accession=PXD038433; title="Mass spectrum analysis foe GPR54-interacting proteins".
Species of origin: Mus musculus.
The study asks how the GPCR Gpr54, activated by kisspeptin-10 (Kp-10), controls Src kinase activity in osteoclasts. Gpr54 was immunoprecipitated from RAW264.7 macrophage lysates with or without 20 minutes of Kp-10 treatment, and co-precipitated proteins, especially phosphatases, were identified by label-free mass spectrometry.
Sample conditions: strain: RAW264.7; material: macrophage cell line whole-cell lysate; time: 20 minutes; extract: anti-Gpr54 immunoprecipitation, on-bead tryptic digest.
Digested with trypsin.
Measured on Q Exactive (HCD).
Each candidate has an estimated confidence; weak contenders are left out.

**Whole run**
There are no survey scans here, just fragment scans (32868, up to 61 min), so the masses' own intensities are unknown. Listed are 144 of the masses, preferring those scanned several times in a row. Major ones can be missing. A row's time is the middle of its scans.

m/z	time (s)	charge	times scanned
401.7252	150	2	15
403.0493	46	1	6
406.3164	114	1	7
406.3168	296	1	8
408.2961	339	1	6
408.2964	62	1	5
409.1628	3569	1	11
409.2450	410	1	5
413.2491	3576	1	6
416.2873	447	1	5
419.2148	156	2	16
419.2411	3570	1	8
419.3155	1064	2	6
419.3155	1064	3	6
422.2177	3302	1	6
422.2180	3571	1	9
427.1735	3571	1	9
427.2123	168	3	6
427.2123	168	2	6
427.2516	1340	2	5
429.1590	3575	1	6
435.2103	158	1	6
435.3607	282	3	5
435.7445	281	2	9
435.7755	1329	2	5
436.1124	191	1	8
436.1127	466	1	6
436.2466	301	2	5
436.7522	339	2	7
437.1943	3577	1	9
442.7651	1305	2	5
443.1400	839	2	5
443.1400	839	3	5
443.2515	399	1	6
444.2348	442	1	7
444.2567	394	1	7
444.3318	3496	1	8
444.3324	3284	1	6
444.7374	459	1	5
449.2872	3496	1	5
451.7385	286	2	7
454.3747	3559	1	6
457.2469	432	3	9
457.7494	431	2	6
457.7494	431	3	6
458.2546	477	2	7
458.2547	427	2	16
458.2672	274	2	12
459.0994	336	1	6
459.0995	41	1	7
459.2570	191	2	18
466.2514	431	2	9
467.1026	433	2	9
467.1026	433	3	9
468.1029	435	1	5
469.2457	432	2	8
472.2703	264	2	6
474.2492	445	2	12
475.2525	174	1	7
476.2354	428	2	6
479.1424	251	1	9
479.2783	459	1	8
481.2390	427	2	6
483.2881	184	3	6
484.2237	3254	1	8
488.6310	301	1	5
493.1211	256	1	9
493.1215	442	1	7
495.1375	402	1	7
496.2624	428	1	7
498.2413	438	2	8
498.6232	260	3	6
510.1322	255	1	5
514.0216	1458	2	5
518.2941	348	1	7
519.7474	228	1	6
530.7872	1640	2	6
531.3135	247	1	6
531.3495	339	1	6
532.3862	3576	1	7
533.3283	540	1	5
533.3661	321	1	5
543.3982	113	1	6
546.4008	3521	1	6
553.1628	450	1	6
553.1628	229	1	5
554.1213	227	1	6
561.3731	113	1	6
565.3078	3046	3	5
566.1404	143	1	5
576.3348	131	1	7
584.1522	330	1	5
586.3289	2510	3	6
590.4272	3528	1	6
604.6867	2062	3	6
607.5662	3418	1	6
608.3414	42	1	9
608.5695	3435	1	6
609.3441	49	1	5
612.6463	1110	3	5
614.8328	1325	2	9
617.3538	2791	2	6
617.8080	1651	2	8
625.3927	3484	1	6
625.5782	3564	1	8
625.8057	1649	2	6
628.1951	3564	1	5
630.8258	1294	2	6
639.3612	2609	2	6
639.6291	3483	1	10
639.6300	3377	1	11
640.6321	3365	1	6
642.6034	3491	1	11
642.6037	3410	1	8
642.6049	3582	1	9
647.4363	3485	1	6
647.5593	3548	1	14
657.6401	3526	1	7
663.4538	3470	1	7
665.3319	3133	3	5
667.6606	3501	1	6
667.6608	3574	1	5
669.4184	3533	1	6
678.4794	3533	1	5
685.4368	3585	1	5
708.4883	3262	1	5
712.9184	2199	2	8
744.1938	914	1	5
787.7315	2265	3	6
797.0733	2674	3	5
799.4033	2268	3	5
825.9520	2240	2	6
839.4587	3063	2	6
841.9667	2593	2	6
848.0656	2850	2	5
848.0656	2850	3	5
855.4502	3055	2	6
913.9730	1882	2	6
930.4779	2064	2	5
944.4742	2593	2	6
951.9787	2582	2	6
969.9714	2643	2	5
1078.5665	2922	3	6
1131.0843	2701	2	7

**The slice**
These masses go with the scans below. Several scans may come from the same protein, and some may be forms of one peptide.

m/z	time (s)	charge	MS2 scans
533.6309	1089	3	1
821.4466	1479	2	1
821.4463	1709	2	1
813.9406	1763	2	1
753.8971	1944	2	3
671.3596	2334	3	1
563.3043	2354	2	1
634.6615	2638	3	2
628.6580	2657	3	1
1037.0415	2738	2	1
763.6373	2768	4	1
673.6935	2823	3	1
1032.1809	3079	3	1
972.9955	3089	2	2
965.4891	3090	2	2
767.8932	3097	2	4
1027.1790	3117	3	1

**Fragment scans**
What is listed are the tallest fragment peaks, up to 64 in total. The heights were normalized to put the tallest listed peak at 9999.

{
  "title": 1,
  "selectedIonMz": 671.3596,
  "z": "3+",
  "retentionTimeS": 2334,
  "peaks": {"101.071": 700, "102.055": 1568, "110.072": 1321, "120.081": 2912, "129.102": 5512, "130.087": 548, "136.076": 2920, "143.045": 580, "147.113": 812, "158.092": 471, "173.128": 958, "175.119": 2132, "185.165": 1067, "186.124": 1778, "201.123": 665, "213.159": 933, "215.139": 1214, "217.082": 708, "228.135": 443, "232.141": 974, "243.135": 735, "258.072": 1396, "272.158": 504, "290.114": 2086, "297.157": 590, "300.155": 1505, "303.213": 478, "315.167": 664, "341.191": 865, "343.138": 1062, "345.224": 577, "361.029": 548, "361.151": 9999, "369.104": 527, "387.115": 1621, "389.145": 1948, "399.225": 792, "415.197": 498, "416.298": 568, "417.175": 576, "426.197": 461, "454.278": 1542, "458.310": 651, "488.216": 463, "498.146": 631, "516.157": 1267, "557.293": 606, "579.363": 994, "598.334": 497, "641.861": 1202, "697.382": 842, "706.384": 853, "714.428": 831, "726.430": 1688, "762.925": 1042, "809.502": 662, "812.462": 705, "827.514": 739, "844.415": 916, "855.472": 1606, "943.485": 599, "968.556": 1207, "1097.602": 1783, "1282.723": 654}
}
Peak assignments: 102.055 = immonium E, 120.081 = immonium F, 129.102 = y1-18, 130.087 = y1-17, 136.076 = immonium Y, 147.113 = y1, 297.157 = internal-EGK-18, 300.155 = internal-LEG, 303.213 = y2, 315.167 = internal-EGK, 361.151 = a4, 389.145 = b4, 399.225 = internal-VLEG, 416.298 = y3, 417.175 = internal-D[Dehydrated]GYV, 488.216 = b5, 579.363 = y4, 641.861 = y10^2, 697.382 = y11-18^2, 706.384 = y11^2, 726.430 = y5, 762.925 = y12^2, 812.462 = y13^2, 855.472 = y6, 968.556 = y7, 1097.602 = y8, 1282.723 = y10
Suggested sequence: AD[Dehydrated]GYVLEGKELEFYLRK
Assignment confidence: 85%
Not ruled out: none
Protein: Small ribosomal subunit protein eS8 (Rps8, P62242)

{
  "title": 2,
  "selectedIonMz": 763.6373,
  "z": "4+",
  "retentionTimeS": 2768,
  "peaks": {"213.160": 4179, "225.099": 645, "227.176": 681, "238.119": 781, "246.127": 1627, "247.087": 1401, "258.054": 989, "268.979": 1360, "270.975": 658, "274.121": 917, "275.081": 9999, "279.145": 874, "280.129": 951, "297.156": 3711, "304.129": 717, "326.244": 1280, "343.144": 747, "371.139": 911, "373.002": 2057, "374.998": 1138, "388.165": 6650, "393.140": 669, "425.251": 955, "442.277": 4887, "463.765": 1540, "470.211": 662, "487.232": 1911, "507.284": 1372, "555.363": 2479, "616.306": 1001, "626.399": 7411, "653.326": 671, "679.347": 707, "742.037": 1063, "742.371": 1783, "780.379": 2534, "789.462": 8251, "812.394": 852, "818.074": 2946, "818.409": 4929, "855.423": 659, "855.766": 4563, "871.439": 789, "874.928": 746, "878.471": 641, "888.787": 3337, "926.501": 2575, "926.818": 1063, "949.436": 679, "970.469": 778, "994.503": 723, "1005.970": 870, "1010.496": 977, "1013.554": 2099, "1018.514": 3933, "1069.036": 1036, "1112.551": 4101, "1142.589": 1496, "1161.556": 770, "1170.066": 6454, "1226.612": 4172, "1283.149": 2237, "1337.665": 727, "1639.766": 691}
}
Peak assignments: 213.160 = internal-IV, 225.099 = internal-SH, 227.176 = internal-LI, 246.127 = internal-C[Carbamidomethyl]I-28, 247.087 = a2, 258.054 = b2-17, 274.121 = internal-C[Carbamidomethyl]I, 275.081 = b2, 326.244 = internal-IVL, 371.139 = b3-17, 388.165 = b3, 425.251 = y4-17, 442.277 = y4, 463.765 = y8^2, 470.211 = b4-17, 487.232 = b4, 507.284 = y9^2, 555.363 = y5, 626.399 = y6, 679.347 = y16^3, 742.037 = y18^3, 742.371 = y18^3 isotope, 780.379 = y19^3, 789.462 = y7, 818.074 = y20^3, 818.409 = y20^3 isotope, 855.766 = y21^3, 888.787 = y22^3, 1013.554 = y9, 1018.514 = y16^2, 1069.036 = y17^2, 1112.551 = y18^2, 1142.589 = y10, 1161.556 = y19-17^2, 1170.066 = y19^2, 1226.612 = y20^2, 1283.149 = y21^2
Suggested sequence: NC[Carbamidomethyl]IVLIDSTPYRQWYESHYALPLGR
Assignment confidence: 99%
Not ruled out: none
Protein: Small ribosomal subunit protein eS8 (Rps8, P62242)

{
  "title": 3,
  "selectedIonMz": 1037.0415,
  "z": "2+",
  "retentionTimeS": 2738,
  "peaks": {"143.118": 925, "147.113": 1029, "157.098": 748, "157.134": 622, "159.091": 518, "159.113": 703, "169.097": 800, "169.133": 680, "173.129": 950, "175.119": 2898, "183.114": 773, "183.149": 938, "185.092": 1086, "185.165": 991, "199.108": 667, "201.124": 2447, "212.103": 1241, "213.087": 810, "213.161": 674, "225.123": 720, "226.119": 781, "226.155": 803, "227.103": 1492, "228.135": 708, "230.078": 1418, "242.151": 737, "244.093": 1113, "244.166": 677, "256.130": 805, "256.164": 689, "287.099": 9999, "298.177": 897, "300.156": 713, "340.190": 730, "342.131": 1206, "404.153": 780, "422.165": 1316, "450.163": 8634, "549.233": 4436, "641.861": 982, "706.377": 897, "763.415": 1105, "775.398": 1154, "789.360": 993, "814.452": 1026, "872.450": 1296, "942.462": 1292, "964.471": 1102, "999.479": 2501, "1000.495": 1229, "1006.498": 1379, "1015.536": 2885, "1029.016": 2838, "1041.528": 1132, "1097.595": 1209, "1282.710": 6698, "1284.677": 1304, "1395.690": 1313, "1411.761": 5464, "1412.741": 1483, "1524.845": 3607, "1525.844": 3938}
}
Against scan 1, the neutral mass is about 61.01 Da heavier. Recurring here: scan 1's y1, y8, y10 and y10^2. Moved by the same mass: that scan's b4 to 450.163, b5 to 549.233.
Peak assignments: 147.113 = y1, 185.165 = internal-VL-28, 213.161 = internal-VL, 230.078 = b2, 287.099 = b3, 300.156 = internal-LEG, 422.165 = a4, 450.163 = b4, 549.233 = b5, 641.861 = y10^2, 1097.595 = y8, 1282.710 = y10, 1411.761 = y11, 1524.845 = y12, 1525.844 = y12 isotope
Suggested sequence: [Carbamyl]-ADGYVLEGKELEFYLRK
Assignment confidence: 85%
Not ruled out: none
Protein: Small ribosomal subunit protein eS8 (Rps8, P62242)

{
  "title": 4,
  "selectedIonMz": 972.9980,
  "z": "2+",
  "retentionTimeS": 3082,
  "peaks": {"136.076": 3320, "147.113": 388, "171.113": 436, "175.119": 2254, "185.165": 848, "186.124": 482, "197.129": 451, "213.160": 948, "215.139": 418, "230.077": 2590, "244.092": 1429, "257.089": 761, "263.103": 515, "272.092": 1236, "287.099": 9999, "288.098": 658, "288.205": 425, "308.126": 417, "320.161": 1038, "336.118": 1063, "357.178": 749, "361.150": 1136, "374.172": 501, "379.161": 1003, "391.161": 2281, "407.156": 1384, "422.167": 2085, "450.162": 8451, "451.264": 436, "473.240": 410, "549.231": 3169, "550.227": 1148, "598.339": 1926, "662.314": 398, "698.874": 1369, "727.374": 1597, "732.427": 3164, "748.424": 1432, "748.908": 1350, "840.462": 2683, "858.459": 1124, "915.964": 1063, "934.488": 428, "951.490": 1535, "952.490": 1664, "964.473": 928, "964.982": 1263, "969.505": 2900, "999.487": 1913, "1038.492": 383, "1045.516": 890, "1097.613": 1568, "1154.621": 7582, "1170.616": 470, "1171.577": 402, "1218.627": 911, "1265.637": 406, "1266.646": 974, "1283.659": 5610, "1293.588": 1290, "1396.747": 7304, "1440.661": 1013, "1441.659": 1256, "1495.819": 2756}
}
Compared with scan 3, this peptide measures about 128.09 Da lighter. Recurring here: that scan's b2, b3, b4 and b5. Moved by the same mass: scan 3's y8 to 969.505 (y7 here), y10 to 1154.621 (y9 here), y11 to 1283.659 (y10 here), y12 to 1396.747 (y11 here).
Peak assignments: 136.076 = immonium Y, 175.119 = y1, 185.165 = internal-VL-28, 186.124 = internal-GK, 213.160 = internal-VL, 230.077 = b2, 287.099 = b3, 288.205 = y2, 320.161 = internal-GYV, 336.118 = internal-DGY, 422.167 = a4, 450.162 = b4, 451.264 = y3, 549.231 = b5, 598.339 = y4, 662.314 = b6, 698.874 = y11^2, 727.374 = y5, 840.462 = y6, 858.459 = y14^2, 915.964 = y15^2, 951.490 = y7-18, 952.490 = y7-18 isotope, 964.473 = p-17^2, 964.982 = p-17^2 isotope, 969.505 = y7, 1154.621 = y9, 1266.646 = y10-17, 1283.659 = y10, 1396.747 = y11, 1495.819 = y12
Suggested sequence: [Carbamyl]-ADGYVLEGKELEFYLR
Assignment confidence: 90%
Not ruled out: none
Protein: Small ribosomal subunit protein eS8 (Rps8, P62242)

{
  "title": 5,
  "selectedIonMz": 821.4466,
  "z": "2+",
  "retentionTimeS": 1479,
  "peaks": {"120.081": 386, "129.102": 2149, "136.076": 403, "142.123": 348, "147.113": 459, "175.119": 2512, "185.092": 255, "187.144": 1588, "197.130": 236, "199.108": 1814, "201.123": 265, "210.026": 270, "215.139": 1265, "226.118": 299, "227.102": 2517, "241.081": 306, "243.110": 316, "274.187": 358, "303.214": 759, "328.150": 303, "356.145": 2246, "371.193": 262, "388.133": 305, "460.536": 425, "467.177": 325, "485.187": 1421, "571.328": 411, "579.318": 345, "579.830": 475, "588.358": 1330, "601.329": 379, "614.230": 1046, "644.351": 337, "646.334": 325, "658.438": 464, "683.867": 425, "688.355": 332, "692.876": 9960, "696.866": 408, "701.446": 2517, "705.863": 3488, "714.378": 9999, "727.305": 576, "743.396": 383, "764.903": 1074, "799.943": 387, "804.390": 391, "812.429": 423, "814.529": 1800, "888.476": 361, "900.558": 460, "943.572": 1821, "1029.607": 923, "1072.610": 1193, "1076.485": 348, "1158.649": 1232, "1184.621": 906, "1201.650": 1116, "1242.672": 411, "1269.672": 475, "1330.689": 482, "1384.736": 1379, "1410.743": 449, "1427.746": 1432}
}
Peak assignments: 175.119 = y1, 187.144 = a2, 197.130 = b2-18, 199.108 = internal-TP, 215.139 = b2, 227.102 = internal-PE, 303.214 = y2, 328.150 = internal-TPE, 356.145 = internal-PEE, 388.133 = internal-EEE, 485.187 = internal-PEEE, 571.328 = y4-17, 588.358 = y4, 601.329 = y9^2, 614.230 = internal-PEEEE, 701.446 = y5, 705.863 = y11-17^2, 714.378 = y11^2, 764.903 = y12^2, 812.429 = p-18^2, 814.529 = y6, 943.572 = y7, 1072.610 = y8, 1184.621 = y9-17, 1201.650 = y9, 1330.689 = y10, 1427.746 = y11
Suggested sequence: LTPEEEEILNK[Carbamyl]KR
Assignment confidence: 85%
Not ruled out: none
Protein: Small ribosomal subunit protein eS8 (Rps8, P62242)

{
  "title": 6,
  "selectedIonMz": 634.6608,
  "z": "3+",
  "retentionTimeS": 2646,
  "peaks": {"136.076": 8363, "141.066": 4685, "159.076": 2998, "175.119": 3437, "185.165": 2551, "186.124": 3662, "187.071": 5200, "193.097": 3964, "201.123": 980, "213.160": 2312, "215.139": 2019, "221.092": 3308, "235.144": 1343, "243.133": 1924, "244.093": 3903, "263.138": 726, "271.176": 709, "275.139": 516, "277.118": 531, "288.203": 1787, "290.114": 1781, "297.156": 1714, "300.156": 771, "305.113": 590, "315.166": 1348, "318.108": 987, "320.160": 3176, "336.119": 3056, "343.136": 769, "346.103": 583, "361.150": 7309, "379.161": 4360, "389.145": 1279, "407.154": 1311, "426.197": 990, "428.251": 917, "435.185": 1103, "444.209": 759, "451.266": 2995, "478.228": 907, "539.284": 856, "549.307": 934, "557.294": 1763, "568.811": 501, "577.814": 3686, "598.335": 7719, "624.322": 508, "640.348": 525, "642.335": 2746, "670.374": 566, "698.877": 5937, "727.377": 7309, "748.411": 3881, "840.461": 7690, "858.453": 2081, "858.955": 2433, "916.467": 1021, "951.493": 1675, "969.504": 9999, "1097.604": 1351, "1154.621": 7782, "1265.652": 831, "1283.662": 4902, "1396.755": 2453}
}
Relative to scan 4, this peptide measures about 43.02 Da lighter. Shared peaks include that scan's y5, y6, y7, y9, y10, y11, y11^2 and y14^2.
Peak assignments: 136.076 = immonium Y, 159.076 = a2, 175.119 = y1, 185.165 = internal-VL-28, 186.124 = internal-GK, 187.071 = b2, 193.097 = internal-GY-28, 213.160 = internal-VL, 215.139 = internal-LE-28, 221.092 = internal-GY, 235.144 = internal-YV-28, 243.133 = internal-LE, 244.093 = b3, 263.138 = internal-YV, 271.176 = y2-17, 277.118 = internal-EF, 288.203 = y2, 297.156 = internal-EGK-18, 300.156 = internal-LEG, 315.166 = internal-EGK, 320.160 = internal-GYV, 336.119 = internal-DGY, 379.161 = a4, 389.145 = b4-18, 407.154 = b4, 428.251 = internal-LEGK, 435.185 = internal-DGYV, 444.209 = internal-EGKE, 451.266 = y3, 549.307 = y8^2, 568.811 = y9-18^2, 577.814 = y9^2, 598.335 = y4, 642.335 = y10^2, 698.877 = y11^2, 727.377 = y5, 748.411 = y12^2, 840.461 = y6, 858.453 = y14^2, 858.955 = y14^2 isotope, 951.493 = y7-18, 969.504 = y7, 1097.604 = y8, 1154.621 = y9, 1265.652 = y10-18, 1283.662 = y10, 1396.755 = y11
Suggested sequence: ADGYVLEGKELEFYLR
Assignment confidence: 99%
Not ruled out: none
Protein: Small ribosomal subunit protein eS8 (Rps8, P62242)

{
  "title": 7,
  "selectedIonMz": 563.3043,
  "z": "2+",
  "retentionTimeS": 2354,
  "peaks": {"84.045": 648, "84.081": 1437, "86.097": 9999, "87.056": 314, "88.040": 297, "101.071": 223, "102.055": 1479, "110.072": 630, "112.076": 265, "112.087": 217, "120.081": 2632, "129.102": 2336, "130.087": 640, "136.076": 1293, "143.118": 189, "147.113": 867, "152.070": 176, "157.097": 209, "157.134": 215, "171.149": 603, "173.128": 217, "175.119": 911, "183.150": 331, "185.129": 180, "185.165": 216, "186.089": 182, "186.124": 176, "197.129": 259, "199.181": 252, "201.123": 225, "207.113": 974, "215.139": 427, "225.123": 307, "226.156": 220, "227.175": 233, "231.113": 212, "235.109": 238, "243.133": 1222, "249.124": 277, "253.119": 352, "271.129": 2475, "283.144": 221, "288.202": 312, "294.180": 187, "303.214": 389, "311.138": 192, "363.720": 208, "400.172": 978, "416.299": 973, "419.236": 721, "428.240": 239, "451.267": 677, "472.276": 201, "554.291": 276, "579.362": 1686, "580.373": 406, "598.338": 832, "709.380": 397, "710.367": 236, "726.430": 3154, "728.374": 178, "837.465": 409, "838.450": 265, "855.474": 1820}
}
Relative to scan 1, this peptide measures about 886.46 Da lighter. Recurring here: scan 1's y1, y2, y3, y4, y5 and y6.
Peak assignments: 84.045 = immonium E-18, 84.081 = immonium K-17, 86.097 = immonium L/I, 102.055 = immonium E, 112.087 = immonium R-17, 120.081 = immonium F, 129.102 = y1-18, 130.087 = y1-17, 136.076 = immonium Y, 147.113 = y1, 243.133 = a2, 253.119 = b2-18, 271.129 = b2, 283.144 = internal-FY-28, 303.214 = y2, 311.138 = internal-FY, 363.720 = y5^2, 400.172 = b3, 416.299 = y3, 419.236 = y6-18^2, 428.240 = y6^2, 554.291 = p-18^2, 579.362 = y4, 726.430 = y5, 837.465 = y6-18, 838.450 = y6-17, 855.474 = y6
Suggested sequence: [Formyl]-ELEFYLRK
Assignment confidence: 85%
Not ruled out: none
Protein: Small ribosomal subunit protein eS8 (Rps8, P62242)

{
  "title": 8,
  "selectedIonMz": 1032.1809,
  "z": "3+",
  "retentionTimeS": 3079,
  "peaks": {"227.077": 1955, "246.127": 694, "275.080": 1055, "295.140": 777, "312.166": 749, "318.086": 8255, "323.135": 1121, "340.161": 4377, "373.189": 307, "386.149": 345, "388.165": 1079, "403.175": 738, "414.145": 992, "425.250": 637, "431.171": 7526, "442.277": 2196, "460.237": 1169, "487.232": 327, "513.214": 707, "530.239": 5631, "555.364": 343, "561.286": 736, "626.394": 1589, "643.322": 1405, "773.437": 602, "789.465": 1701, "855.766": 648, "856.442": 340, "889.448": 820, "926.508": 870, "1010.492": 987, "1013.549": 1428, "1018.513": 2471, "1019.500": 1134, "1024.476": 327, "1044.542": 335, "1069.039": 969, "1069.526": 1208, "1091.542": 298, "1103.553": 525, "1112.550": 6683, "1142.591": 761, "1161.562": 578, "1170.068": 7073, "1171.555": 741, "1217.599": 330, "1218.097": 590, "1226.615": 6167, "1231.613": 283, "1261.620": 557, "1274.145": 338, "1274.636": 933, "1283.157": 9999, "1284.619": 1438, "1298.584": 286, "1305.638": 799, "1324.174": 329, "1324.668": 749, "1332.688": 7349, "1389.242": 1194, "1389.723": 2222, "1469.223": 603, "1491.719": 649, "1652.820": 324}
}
Compared with scan 2, this peptide measures about 43.00 Da heavier. The peaks in common include scan 2's y9, y10, y16^2, y17^2, y18^2, y19^2, y20^2 and y21^2. Moved by the same mass: that scan's b2 to 318.086, b3 to 431.171, b4 to 530.239.
Peak assignments: 318.086 = b2, 373.189 = internal-C[Carbamidomethyl]IV, 403.175 = a3, 414.145 = b3-17, 425.250 = y4-17, 431.171 = b3, 442.277 = y4, 513.214 = b4-17, 530.239 = b4, 555.364 = y5, 626.394 = y6, 643.322 = b5, 789.465 = y7, 926.508 = y8, 1013.549 = y9, 1018.513 = y16^2, 1069.039 = y17^2, 1103.553 = y18-18^2, 1112.550 = y18^2, 1142.591 = y10, 1161.562 = y19-17^2, 1170.068 = y19^2, 1217.599 = y20-18^2, 1218.097 = y20-17^2, 1226.615 = y20^2, 1274.145 = y21-18^2, 1274.636 = y21-17^2, 1283.157 = y21^2, 1305.638 = y11, 1324.174 = y22-17^2, 1324.668 = y22-17^2 isotope, 1332.688 = y22^2, 1389.242 = y23^2, 1469.223 = y24^2, 1491.719 = y12
Suggested sequence: [Carbamyl]-NC[Carbamidomethyl]IVLIDSTPYRQWYESHYALPLGR
Assignment confidence: 85%
Not ruled out: none
Protein: Small ribosomal subunit protein eS8 (Rps8, P62242)

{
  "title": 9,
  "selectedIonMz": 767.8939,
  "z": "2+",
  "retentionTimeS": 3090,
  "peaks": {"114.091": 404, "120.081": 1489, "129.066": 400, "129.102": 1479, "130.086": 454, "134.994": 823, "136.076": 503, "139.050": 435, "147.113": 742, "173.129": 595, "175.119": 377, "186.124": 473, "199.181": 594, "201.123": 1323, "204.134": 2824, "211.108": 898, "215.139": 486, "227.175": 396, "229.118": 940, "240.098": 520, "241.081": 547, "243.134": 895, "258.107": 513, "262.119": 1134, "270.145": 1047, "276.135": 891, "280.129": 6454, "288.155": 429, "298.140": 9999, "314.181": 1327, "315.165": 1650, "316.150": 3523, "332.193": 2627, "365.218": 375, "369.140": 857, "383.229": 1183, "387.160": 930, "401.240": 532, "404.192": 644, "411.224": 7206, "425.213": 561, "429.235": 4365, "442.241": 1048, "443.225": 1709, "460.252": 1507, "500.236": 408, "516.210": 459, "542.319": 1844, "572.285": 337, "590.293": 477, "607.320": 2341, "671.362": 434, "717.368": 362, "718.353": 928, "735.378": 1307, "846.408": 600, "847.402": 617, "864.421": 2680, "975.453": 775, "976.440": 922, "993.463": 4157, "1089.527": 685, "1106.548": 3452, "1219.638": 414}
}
Peak assignments: 114.091 = a1, 120.081 = immonium F, 129.102 = y1-18, 130.086 = y1-17, 147.113 = y1, 186.124 = y2-18, 199.181 = internal-LL-28, 201.123 = a2, 204.134 = y2, 211.108 = b2-18, 215.139 = internal-LE-28, 227.175 = internal-LL, 229.118 = b2, 240.098 = internal-EQ-18, 243.134 = internal-LE, 258.107 = internal-EQ, 276.135 = internal-QF, 288.155 = a3, 298.140 = b3-18, 314.181 = y3-18, 315.165 = y3-17, 316.150 = b3, 332.193 = y3, 401.240 = a4, 404.192 = internal-QFQ, 411.224 = b4-18, 429.235 = b4, 442.241 = y4-18, 443.225 = y4-17, 460.252 = y4, 500.236 = internal-LEEQ, 542.319 = b5, 590.293 = y5-17, 607.320 = y5, 671.362 = b6, 718.353 = y6-17, 735.378 = y6, 846.408 = y7-18, 847.402 = y7-17, 864.421 = y7, 975.453 = y8-18, 976.440 = y8-17, 993.463 = y8, 1089.527 = y9-17, 1106.548 = y9, 1219.638 = y10
Suggested sequence: [Formyl]-ISSLLEEQFQQGK
Assignment confidence: 90%
Not ruled out: none
Protein: Small ribosomal subunit protein eS8 (Rps8, P62242)

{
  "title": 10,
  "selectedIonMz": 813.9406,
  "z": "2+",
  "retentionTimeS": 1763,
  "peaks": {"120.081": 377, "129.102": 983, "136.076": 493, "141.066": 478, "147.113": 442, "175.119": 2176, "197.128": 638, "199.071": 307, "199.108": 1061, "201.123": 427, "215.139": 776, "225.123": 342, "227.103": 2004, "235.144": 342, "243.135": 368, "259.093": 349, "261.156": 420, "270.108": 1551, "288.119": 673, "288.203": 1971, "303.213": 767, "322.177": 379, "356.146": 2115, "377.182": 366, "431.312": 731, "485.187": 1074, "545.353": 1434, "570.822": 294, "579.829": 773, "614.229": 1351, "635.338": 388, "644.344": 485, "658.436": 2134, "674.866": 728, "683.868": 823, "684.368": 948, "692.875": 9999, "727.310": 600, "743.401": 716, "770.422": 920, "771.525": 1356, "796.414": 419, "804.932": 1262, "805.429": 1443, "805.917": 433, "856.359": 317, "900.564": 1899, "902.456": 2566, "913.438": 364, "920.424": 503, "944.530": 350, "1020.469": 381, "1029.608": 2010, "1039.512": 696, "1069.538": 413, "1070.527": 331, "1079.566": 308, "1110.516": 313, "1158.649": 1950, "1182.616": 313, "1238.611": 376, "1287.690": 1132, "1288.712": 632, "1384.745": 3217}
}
Peak assignments: 175.119 = y1, 199.108 = internal-TP, 215.139 = a2, 225.123 = b2-18, 227.103 = internal-PE, 243.135 = b2, 259.093 = internal-EE, 303.213 = y2, 322.177 = b3-18, 356.146 = internal-PEE, 431.312 = y3, 485.187 = internal-PEEE, 545.353 = y4, 570.822 = y9-18^2, 579.829 = y9^2, 614.229 = internal-PEEEE, 635.338 = y10-18^2, 644.344 = y10^2, 658.436 = y5, 683.868 = y11-18^2, 684.368 = y11-17^2, 692.875 = y11^2, 727.310 = b6, 743.401 = y12^2, 771.525 = y6, 804.932 = p-18^2, 805.429 = p-17^2, 856.359 = b7, 900.564 = y7, 1029.608 = y8, 1158.649 = y9, 1287.690 = y10, 1384.745 = y11
Suggested sequence: [Formyl]-LTPEEEEILNKKR
Assignment confidence: 85%
Not ruled out: none
Protein: Small ribosomal subunit protein eS8 (Rps8, P62242)

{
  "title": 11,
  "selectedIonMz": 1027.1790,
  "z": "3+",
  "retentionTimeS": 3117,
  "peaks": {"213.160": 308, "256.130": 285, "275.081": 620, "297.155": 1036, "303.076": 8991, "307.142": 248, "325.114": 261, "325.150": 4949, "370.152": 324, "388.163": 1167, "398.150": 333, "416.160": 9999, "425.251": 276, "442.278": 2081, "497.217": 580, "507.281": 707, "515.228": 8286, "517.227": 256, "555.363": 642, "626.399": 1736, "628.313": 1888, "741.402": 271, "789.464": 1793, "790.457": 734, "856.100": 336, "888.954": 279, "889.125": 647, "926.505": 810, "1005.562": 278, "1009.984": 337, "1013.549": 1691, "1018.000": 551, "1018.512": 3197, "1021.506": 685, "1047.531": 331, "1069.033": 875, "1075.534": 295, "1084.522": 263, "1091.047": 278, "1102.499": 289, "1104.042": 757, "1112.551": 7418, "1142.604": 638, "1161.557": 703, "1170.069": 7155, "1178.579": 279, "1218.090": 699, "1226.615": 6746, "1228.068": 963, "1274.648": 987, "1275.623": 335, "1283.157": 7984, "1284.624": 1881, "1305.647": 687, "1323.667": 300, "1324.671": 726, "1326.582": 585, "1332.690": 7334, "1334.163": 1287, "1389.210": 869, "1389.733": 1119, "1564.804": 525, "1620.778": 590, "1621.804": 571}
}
Relative to scan 2, the neutral mass is about 28.00 Da heavier. Shared peaks include that scan's y9^2, y10, y16^2, y17^2, y18^2, y19^2, y20^2 and y21^2. Shifted by that mass: scan 2's b2 to 303.076, b3 to 416.160, b4 to 515.228.
Peak assignments: 213.160 = internal-IV, 275.081 = a2, 303.076 = b2, 388.163 = a3, 398.150 = b3-18, 416.160 = b3, 425.251 = y4-17, 442.278 = y4, 497.217 = b4-18, 507.281 = y9^2, 515.228 = b4, 555.363 = y5, 626.399 = y6, 628.313 = b5, 741.402 = b6, 789.464 = y7, 1009.984 = y16-17^2, 1013.549 = y9, 1018.512 = y16^2, 1021.506 = p-17^3, 1069.033 = y17^2, 1104.042 = y18-17^2, 1112.551 = y18^2, 1142.604 = y10, 1161.557 = y19-17^2, 1170.069 = y19^2, 1218.090 = y20-17^2, 1226.615 = y20^2, 1274.648 = y21-17^2, 1283.157 = y21^2, 1305.647 = y11, 1323.667 = y22-18^2, 1332.690 = y22^2, 1389.210 = y23^2
Suggested sequence: [Formyl]-NC[Carbamidomethyl]IVLIDSTPYRQWYESHYALPLGR
Assignment confidence: 90%
Not ruled out: none
Protein: Small ribosomal subunit protein eS8 (Rps8, P62242)

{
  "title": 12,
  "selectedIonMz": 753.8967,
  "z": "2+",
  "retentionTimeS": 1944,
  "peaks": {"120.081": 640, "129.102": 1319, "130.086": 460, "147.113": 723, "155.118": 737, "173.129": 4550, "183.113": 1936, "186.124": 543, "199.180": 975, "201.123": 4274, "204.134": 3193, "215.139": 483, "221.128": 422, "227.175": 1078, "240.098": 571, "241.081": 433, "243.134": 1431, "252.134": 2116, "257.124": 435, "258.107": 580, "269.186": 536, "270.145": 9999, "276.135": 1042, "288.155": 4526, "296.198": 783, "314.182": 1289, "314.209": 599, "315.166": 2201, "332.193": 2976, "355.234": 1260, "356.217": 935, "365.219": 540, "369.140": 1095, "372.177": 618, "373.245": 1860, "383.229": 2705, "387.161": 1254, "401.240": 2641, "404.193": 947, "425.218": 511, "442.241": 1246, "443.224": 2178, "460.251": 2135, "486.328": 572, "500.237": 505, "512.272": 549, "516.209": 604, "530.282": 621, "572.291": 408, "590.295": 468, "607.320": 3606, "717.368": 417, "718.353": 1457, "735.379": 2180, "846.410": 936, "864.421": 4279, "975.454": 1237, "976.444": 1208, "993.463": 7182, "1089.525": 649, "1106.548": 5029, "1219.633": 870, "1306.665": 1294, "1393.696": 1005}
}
Against scan 9, this peptide measures about 27.99 Da lighter. Shared peaks include that scan's y3, y4, y5, y6, y7, y8, y9 and y10. Shifted by that mass: scan 9's b2 to 201.123, b3 to 288.155, b4 to 401.240.
Peak assignments: 120.081 = immonium F, 129.102 = y1-18, 130.086 = y1-17, 147.113 = y1, 173.129 = a2, 183.113 = b2-18, 186.124 = y2-18, 199.180 = internal-LL-28, 201.123 = b2, 204.134 = y2, 215.139 = internal-LE-28, 227.175 = internal-LL, 240.098 = internal-EQ-18, 243.134 = internal-LE, 257.124 = internal-QQ, 258.107 = internal-EQ, 270.145 = b3-18, 276.135 = internal-QF, 288.155 = b3, 296.198 = internal-SLL-18, 314.182 = y3-18, 314.209 = internal-SLL, 315.166 = y3-17, 332.193 = y3, 356.217 = internal-LLE, 372.177 = internal-LEE, 373.245 = a4, 383.229 = b4-18, 401.240 = b4, 404.193 = internal-QFQ, 442.241 = y4-18, 443.224 = y4-17, 460.251 = y4, 500.237 = internal-LEEQ, 590.295 = y5-17, 607.320 = y5, 718.353 = y6-17, 735.379 = y6, 846.410 = y7-18, 864.421 = y7, 975.454 = y8-18, 976.444 = y8-17, 993.463 = y8, 1089.525 = y9-17, 1106.548 = y9, 1219.633 = y10, 1306.665 = y11, 1393.696 = y12
Suggested sequence: ISSLLEEQFQQGK
Assignment confidence: 99%
Not ruled out: none
Protein: Small ribosomal subunit protein eS8 (Rps8, P62242)

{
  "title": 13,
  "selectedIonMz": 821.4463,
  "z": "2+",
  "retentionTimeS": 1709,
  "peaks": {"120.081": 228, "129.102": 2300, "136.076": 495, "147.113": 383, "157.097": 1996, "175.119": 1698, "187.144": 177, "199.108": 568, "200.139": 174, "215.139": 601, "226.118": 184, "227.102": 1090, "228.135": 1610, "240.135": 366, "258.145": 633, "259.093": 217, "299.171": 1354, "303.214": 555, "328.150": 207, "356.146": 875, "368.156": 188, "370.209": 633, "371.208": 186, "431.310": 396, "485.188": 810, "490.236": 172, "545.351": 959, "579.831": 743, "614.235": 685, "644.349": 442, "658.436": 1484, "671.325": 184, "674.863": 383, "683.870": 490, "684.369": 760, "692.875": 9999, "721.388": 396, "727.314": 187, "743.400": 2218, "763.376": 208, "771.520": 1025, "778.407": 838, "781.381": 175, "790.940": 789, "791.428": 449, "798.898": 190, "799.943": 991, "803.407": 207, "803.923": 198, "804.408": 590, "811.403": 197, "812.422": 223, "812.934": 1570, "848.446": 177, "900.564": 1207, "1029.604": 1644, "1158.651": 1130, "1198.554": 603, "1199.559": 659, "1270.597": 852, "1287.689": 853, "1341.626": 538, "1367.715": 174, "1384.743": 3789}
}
Against scan 10, this peptide measures about 15.01 Da heavier. Shared peaks include that scan's y8, y9, y9^2, y10, y10^2, y11, y11^2 and y12^2. Moved by the same mass: scan 10's b2 to 258.145.
Peak assignments: 129.102 = a1, 157.097 = b1, 175.119 = y1, 199.108 = internal-TP, 200.139 = internal-LN-28, 227.102 = internal-PE, 228.135 = internal-LN, 240.135 = b2-18, 258.145 = b2, 259.093 = internal-EE, 303.214 = y2, 328.150 = internal-TPE, 356.146 = internal-PEE, 431.310 = y3, 485.188 = internal-PEEE, 545.351 = y4, 579.831 = y9^2, 614.235 = internal-PEEEE, 644.349 = y10^2, 658.436 = y5, 683.870 = y11-18^2, 684.369 = y11-17^2, 692.875 = y11^2, 727.314 = internal-PEEEEI, 743.400 = y12^2, 771.520 = y6, 812.934 = p-17^2, 900.564 = y7, 1029.604 = y8, 1158.651 = y9, 1287.689 = y10, 1367.715 = y11-17, 1384.743 = y11
Suggested sequence: [Carbamyl]-LTPEEEEILNKKR
Assignment confidence: 85%
Not ruled out: none
Protein: Small ribosomal subunit protein eS8 (Rps8, P62242)

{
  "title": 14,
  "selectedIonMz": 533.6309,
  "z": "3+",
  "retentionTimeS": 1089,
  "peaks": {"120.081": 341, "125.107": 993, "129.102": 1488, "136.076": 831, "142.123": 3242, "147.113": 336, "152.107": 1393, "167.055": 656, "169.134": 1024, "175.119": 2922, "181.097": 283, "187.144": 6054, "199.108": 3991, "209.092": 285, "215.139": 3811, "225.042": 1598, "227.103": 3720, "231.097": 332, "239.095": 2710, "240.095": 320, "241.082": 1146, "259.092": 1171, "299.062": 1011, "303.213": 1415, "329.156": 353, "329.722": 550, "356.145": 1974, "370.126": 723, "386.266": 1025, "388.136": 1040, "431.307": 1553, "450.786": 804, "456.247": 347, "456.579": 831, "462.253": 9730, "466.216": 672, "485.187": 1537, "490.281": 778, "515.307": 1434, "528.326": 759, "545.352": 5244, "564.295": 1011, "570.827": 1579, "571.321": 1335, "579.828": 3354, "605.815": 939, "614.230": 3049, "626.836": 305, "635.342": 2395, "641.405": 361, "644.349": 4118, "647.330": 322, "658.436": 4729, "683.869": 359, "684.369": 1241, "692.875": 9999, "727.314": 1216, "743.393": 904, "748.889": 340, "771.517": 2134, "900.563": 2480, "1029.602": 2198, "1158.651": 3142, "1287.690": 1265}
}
Compared with scan 10, the neutral mass is about 28.00 Da lighter. The peaks in common include scan 10's y7, y8, y9, y9^2, y10, y10^2, y11^2 and y12^2. Shifted by that mass: scan 10's b2 to 215.139.
Peak assignments: 175.119 = y1, 181.097 = internal-TP-18, 187.144 = a2, 199.108 = internal-TP, 209.092 = internal-PE-18, 215.139 = b2, 227.103 = internal-PE, 231.097 = internal-EE-28, 241.082 = internal-EE-18, 259.092 = internal-EE, 303.213 = y2, 329.722 = y5^2, 356.145 = internal-PEE, 370.126 = internal-EEE-18, 386.266 = y6^2, 388.136 = internal-EEE, 431.307 = y3, 450.786 = y7^2, 462.253 = y11^3, 485.187 = internal-PEEE, 515.307 = y8^2, 528.326 = y4-17, 545.352 = y4, 570.827 = y9-18^2, 579.828 = y9^2, 614.230 = internal-PEEEE, 635.342 = y10-18^2, 641.405 = y5-17, 644.349 = y10^2, 658.436 = y5, 683.869 = y11-18^2, 692.875 = y11^2, 727.314 = internal-PEEEEI, 743.393 = y12^2, 771.517 = y6, 900.563 = y7, 1029.602 = y8, 1158.651 = y9, 1287.690 = y10
Suggested sequence: LTPEEEEILNKKR
Assignment confidence: 99%
Not ruled out: none
Protein: Small ribosomal subunit protein eS8 (Rps8, P62242)

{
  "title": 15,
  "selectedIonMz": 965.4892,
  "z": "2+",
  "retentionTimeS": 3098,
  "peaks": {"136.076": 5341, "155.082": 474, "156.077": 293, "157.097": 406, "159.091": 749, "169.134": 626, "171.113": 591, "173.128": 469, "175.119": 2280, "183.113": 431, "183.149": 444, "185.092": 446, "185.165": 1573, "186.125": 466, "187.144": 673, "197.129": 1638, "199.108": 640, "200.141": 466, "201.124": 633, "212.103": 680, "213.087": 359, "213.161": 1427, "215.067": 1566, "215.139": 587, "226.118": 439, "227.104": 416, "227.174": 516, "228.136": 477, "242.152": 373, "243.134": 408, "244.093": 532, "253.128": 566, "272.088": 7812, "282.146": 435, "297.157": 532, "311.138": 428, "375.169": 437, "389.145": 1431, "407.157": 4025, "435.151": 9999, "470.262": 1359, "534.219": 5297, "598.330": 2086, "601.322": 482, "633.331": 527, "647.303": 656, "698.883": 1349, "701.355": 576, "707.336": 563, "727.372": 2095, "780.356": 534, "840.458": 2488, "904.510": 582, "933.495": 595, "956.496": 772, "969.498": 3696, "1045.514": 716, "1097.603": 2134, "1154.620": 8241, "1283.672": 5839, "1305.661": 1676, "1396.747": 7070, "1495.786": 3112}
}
Against scan 6, this peptide measures about 28.00 Da heavier. Recurring here: scan 6's y5, y6, y7, y8, y9, y10, y11 and y11^2. Moved by the same mass: scan 6's b3 to 272.088, b4 to 435.151.
Peak assignments: 136.076 = immonium Y, 175.119 = y1, 185.165 = internal-VL-28, 186.125 = internal-GK, 213.161 = internal-VL, 215.067 = b2, 215.139 = internal-LE-28, 243.134 = internal-LE, 244.093 = a3, 272.088 = b3, 311.138 = internal-FY, 407.157 = a4, 435.151 = b4, 534.219 = b5, 598.330 = y4, 633.331 = y10-18^2, 647.303 = b6, 698.883 = y11^2, 727.372 = y5, 840.458 = y6, 956.496 = p-18^2, 969.498 = y7, 1097.603 = y8, 1154.620 = y9, 1283.672 = y10, 1396.747 = y11, 1495.786 = y12
Suggested sequence: [Formyl]-ADGYVLEGKELEFYLR
Assignment confidence: 90%
Not ruled out: none
Protein: Small ribosomal subunit protein eS8 (Rps8, P62242)

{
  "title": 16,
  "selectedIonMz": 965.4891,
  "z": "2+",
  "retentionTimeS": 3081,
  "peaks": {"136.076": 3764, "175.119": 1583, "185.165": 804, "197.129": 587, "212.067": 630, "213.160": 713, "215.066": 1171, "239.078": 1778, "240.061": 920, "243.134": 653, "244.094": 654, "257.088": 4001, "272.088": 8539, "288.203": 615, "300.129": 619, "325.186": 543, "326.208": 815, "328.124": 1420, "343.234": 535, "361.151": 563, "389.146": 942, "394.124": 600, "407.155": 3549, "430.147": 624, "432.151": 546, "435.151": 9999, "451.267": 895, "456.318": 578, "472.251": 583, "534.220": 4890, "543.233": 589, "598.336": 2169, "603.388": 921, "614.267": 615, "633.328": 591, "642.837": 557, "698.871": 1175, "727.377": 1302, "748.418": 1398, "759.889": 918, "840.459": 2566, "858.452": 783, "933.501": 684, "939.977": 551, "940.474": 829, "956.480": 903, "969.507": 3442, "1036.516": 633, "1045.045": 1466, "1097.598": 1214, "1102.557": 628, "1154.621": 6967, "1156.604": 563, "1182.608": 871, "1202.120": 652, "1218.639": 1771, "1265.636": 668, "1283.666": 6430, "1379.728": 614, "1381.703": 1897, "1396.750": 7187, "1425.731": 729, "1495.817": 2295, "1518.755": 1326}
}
The same precursor as scan 15 and at about the same time. Shared peaks include scan 15's y6, y7, y8, y9, y10, y11, y11^2 and y12.
Peak assignments: 136.076 = immonium Y, 175.119 = y1, 185.165 = internal-VL-28, 213.160 = internal-VL, 215.066 = b2, 243.134 = internal-LE, 244.094 = a3, 272.088 = b3, 288.203 = y2, 407.155 = a4, 435.151 = b4, 451.267 = y3, 534.220 = b5, 598.336 = y4, 633.328 = y10-18^2, 698.871 = y11^2, 727.377 = y5, 748.418 = y12^2, 840.459 = y6, 858.452 = y14^2, 956.480 = p-18^2, 969.507 = y7, 1097.598 = y8, 1154.621 = y9, 1283.666 = y10, 1379.728 = y11-17, 1396.750 = y11, 1495.817 = y12
Suggested sequence: [Formyl]-ADGYVLEGKELEFYLR
Assignment confidence: 90%
Not ruled out: none
Protein: Small ribosomal subunit protein eS8 (Rps8, P62242)

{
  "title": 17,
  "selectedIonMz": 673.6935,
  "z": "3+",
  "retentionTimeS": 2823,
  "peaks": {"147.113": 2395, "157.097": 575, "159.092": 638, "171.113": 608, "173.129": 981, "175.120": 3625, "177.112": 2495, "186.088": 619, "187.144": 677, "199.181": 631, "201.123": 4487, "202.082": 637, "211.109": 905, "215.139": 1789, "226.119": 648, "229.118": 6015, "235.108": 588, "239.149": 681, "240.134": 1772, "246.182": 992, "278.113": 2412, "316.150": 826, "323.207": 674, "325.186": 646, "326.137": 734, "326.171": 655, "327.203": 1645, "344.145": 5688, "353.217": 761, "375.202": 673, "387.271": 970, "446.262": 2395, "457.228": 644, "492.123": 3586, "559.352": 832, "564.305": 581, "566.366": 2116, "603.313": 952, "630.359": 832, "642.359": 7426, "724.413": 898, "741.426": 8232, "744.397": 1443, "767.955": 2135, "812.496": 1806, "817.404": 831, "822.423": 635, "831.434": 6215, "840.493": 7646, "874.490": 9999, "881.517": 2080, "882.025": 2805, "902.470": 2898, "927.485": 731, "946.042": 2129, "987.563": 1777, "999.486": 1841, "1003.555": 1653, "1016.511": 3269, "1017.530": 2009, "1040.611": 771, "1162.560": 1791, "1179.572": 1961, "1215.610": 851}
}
Peak assignments: 175.120 = y1, 387.271 = y3, 630.359 = y5, 642.359 = b5, 741.426 = b6, 744.397 = y6, 812.496 = a7, 831.434 = y7, 840.493 = b7, 902.470 = y8, 999.486 = y9-17, 1003.555 = b8, 1016.511 = y9, 1162.560 = y10-17, 1179.572 = y10
Suggested sequence: [Carbamyl]-TRIIDVVYNASNNELVR
Assignment confidence: 65%
Not ruled out: none
Protein: Small ribosomal subunit protein eS8 (Rps8, P62242), if the peptide is right

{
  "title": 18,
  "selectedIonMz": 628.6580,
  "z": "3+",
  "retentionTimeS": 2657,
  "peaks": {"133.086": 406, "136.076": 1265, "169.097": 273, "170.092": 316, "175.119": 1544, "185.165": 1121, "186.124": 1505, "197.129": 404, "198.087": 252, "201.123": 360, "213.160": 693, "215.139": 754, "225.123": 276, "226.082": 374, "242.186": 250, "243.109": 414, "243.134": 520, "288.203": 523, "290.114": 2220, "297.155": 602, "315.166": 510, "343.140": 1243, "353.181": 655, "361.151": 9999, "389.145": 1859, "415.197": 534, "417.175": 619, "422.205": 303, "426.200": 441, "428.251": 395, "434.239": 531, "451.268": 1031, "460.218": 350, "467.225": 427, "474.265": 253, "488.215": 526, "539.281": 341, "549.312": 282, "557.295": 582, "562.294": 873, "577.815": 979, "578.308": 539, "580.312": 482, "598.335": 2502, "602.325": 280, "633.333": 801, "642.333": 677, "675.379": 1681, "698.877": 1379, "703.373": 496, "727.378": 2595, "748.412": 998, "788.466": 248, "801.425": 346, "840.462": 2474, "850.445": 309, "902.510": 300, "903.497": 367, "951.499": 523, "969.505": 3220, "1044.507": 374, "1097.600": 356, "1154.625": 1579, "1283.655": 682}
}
Against scan 6, the neutral mass is about 18.01 Da lighter. The peaks in common include that scan's y7, y8, y9, y9^2, y10, y10^2, y11^2 and y12^2. Shifted by that mass: that scan's b3 to 226.082, b4 to 389.145.
Peak assignments: 136.076 = immonium Y, 175.119 = y1, 185.165 = internal-VL-28, 186.124 = internal-GK, 198.087 = a3, 213.160 = internal-VL, 215.139 = internal-LE-28, 225.123 = internal-LE-18, 226.082 = b3, 243.134 = internal-LE, 288.203 = y2, 297.155 = internal-EGK-18, 315.166 = internal-EGK, 361.151 = a4, 389.145 = b4, 417.175 = internal-D[Dehydrated]GYV, 428.251 = internal-LEGK, 434.239 = y3-17, 451.268 = y3, 460.218 = a5, 488.215 = b5, 577.815 = y9^2, 598.335 = y4, 633.333 = y10-18^2, 642.333 = y10^2, 698.877 = y11^2, 727.378 = y5, 748.412 = y12^2, 840.462 = y6, 951.499 = y7-18, 969.505 = y7, 1044.507 = b10, 1097.600 = y8, 1154.625 = y9, 1283.655 = y10
Suggested sequence: AD[Dehydrated]GYVLEGKELEFYLR
Assignment confidence: 85%
Not ruled out: none
Protein: Small ribosomal subunit protein eS8 (Rps8, P62242)

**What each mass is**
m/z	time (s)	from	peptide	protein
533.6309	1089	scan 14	LTPEEEEILNKKR	Rps8
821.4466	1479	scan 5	LTPEEEEILNK[Carbamyl]KR	Rps8
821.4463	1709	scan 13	[Carbamyl]-LTPEEEEILNKKR	Rps8
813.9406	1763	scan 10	[Formyl]-LTPEEEEILNKKR	Rps8
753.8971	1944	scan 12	ISSLLEEQFQQGK	Rps8
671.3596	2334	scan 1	AD[Dehydrated]GYVLEGKELEFYLRK	Rps8
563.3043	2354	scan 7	[Formyl]-ELEFYLRK	Rps8
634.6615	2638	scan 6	ADGYVLEGKELEFYLR	Rps8
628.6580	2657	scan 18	AD[Dehydrated]GYVLEGKELEFYLR	Rps8
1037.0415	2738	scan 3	[Carbamyl]-ADGYVLEGKELEFYLRK	Rps8
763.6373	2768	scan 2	NC[Carbamidomethyl]IVLIDSTPYRQWYESHYALPLGR	Rps8
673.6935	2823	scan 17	[Carbamyl]-TRIIDVVYNASNNELVR (uncertain)	Rps8, if the peptide is right
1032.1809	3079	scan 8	[Carbamyl]-NC[Carbamidomethyl]IVLIDSTPYRQWYESHYALPLGR	Rps8
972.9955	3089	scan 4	[Carbamyl]-ADGYVLEGKELEFYLR	Rps8
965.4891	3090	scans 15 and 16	[Formyl]-ADGYVLEGKELEFYLR	Rps8
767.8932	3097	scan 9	[Formyl]-ISSLLEEQFQQGK	Rps8
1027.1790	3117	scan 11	[Formyl]-NC[Carbamidomethyl]IVLIDSTPYRQWYESHYALPLGR	Rps8

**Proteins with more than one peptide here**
- Scans 1, 2, 3, 4, 5, 6, 7, 8, 9, 10, 11, 12, 13, 14, 15, 16 and 18: 6 peptides of Small ribosomal subunit protein eS8 (Rps8, P62242). These scans cover residues 99-123, 129-141, 158-170 and 185-201 of its 208 residues. Scan 17 may belong here too.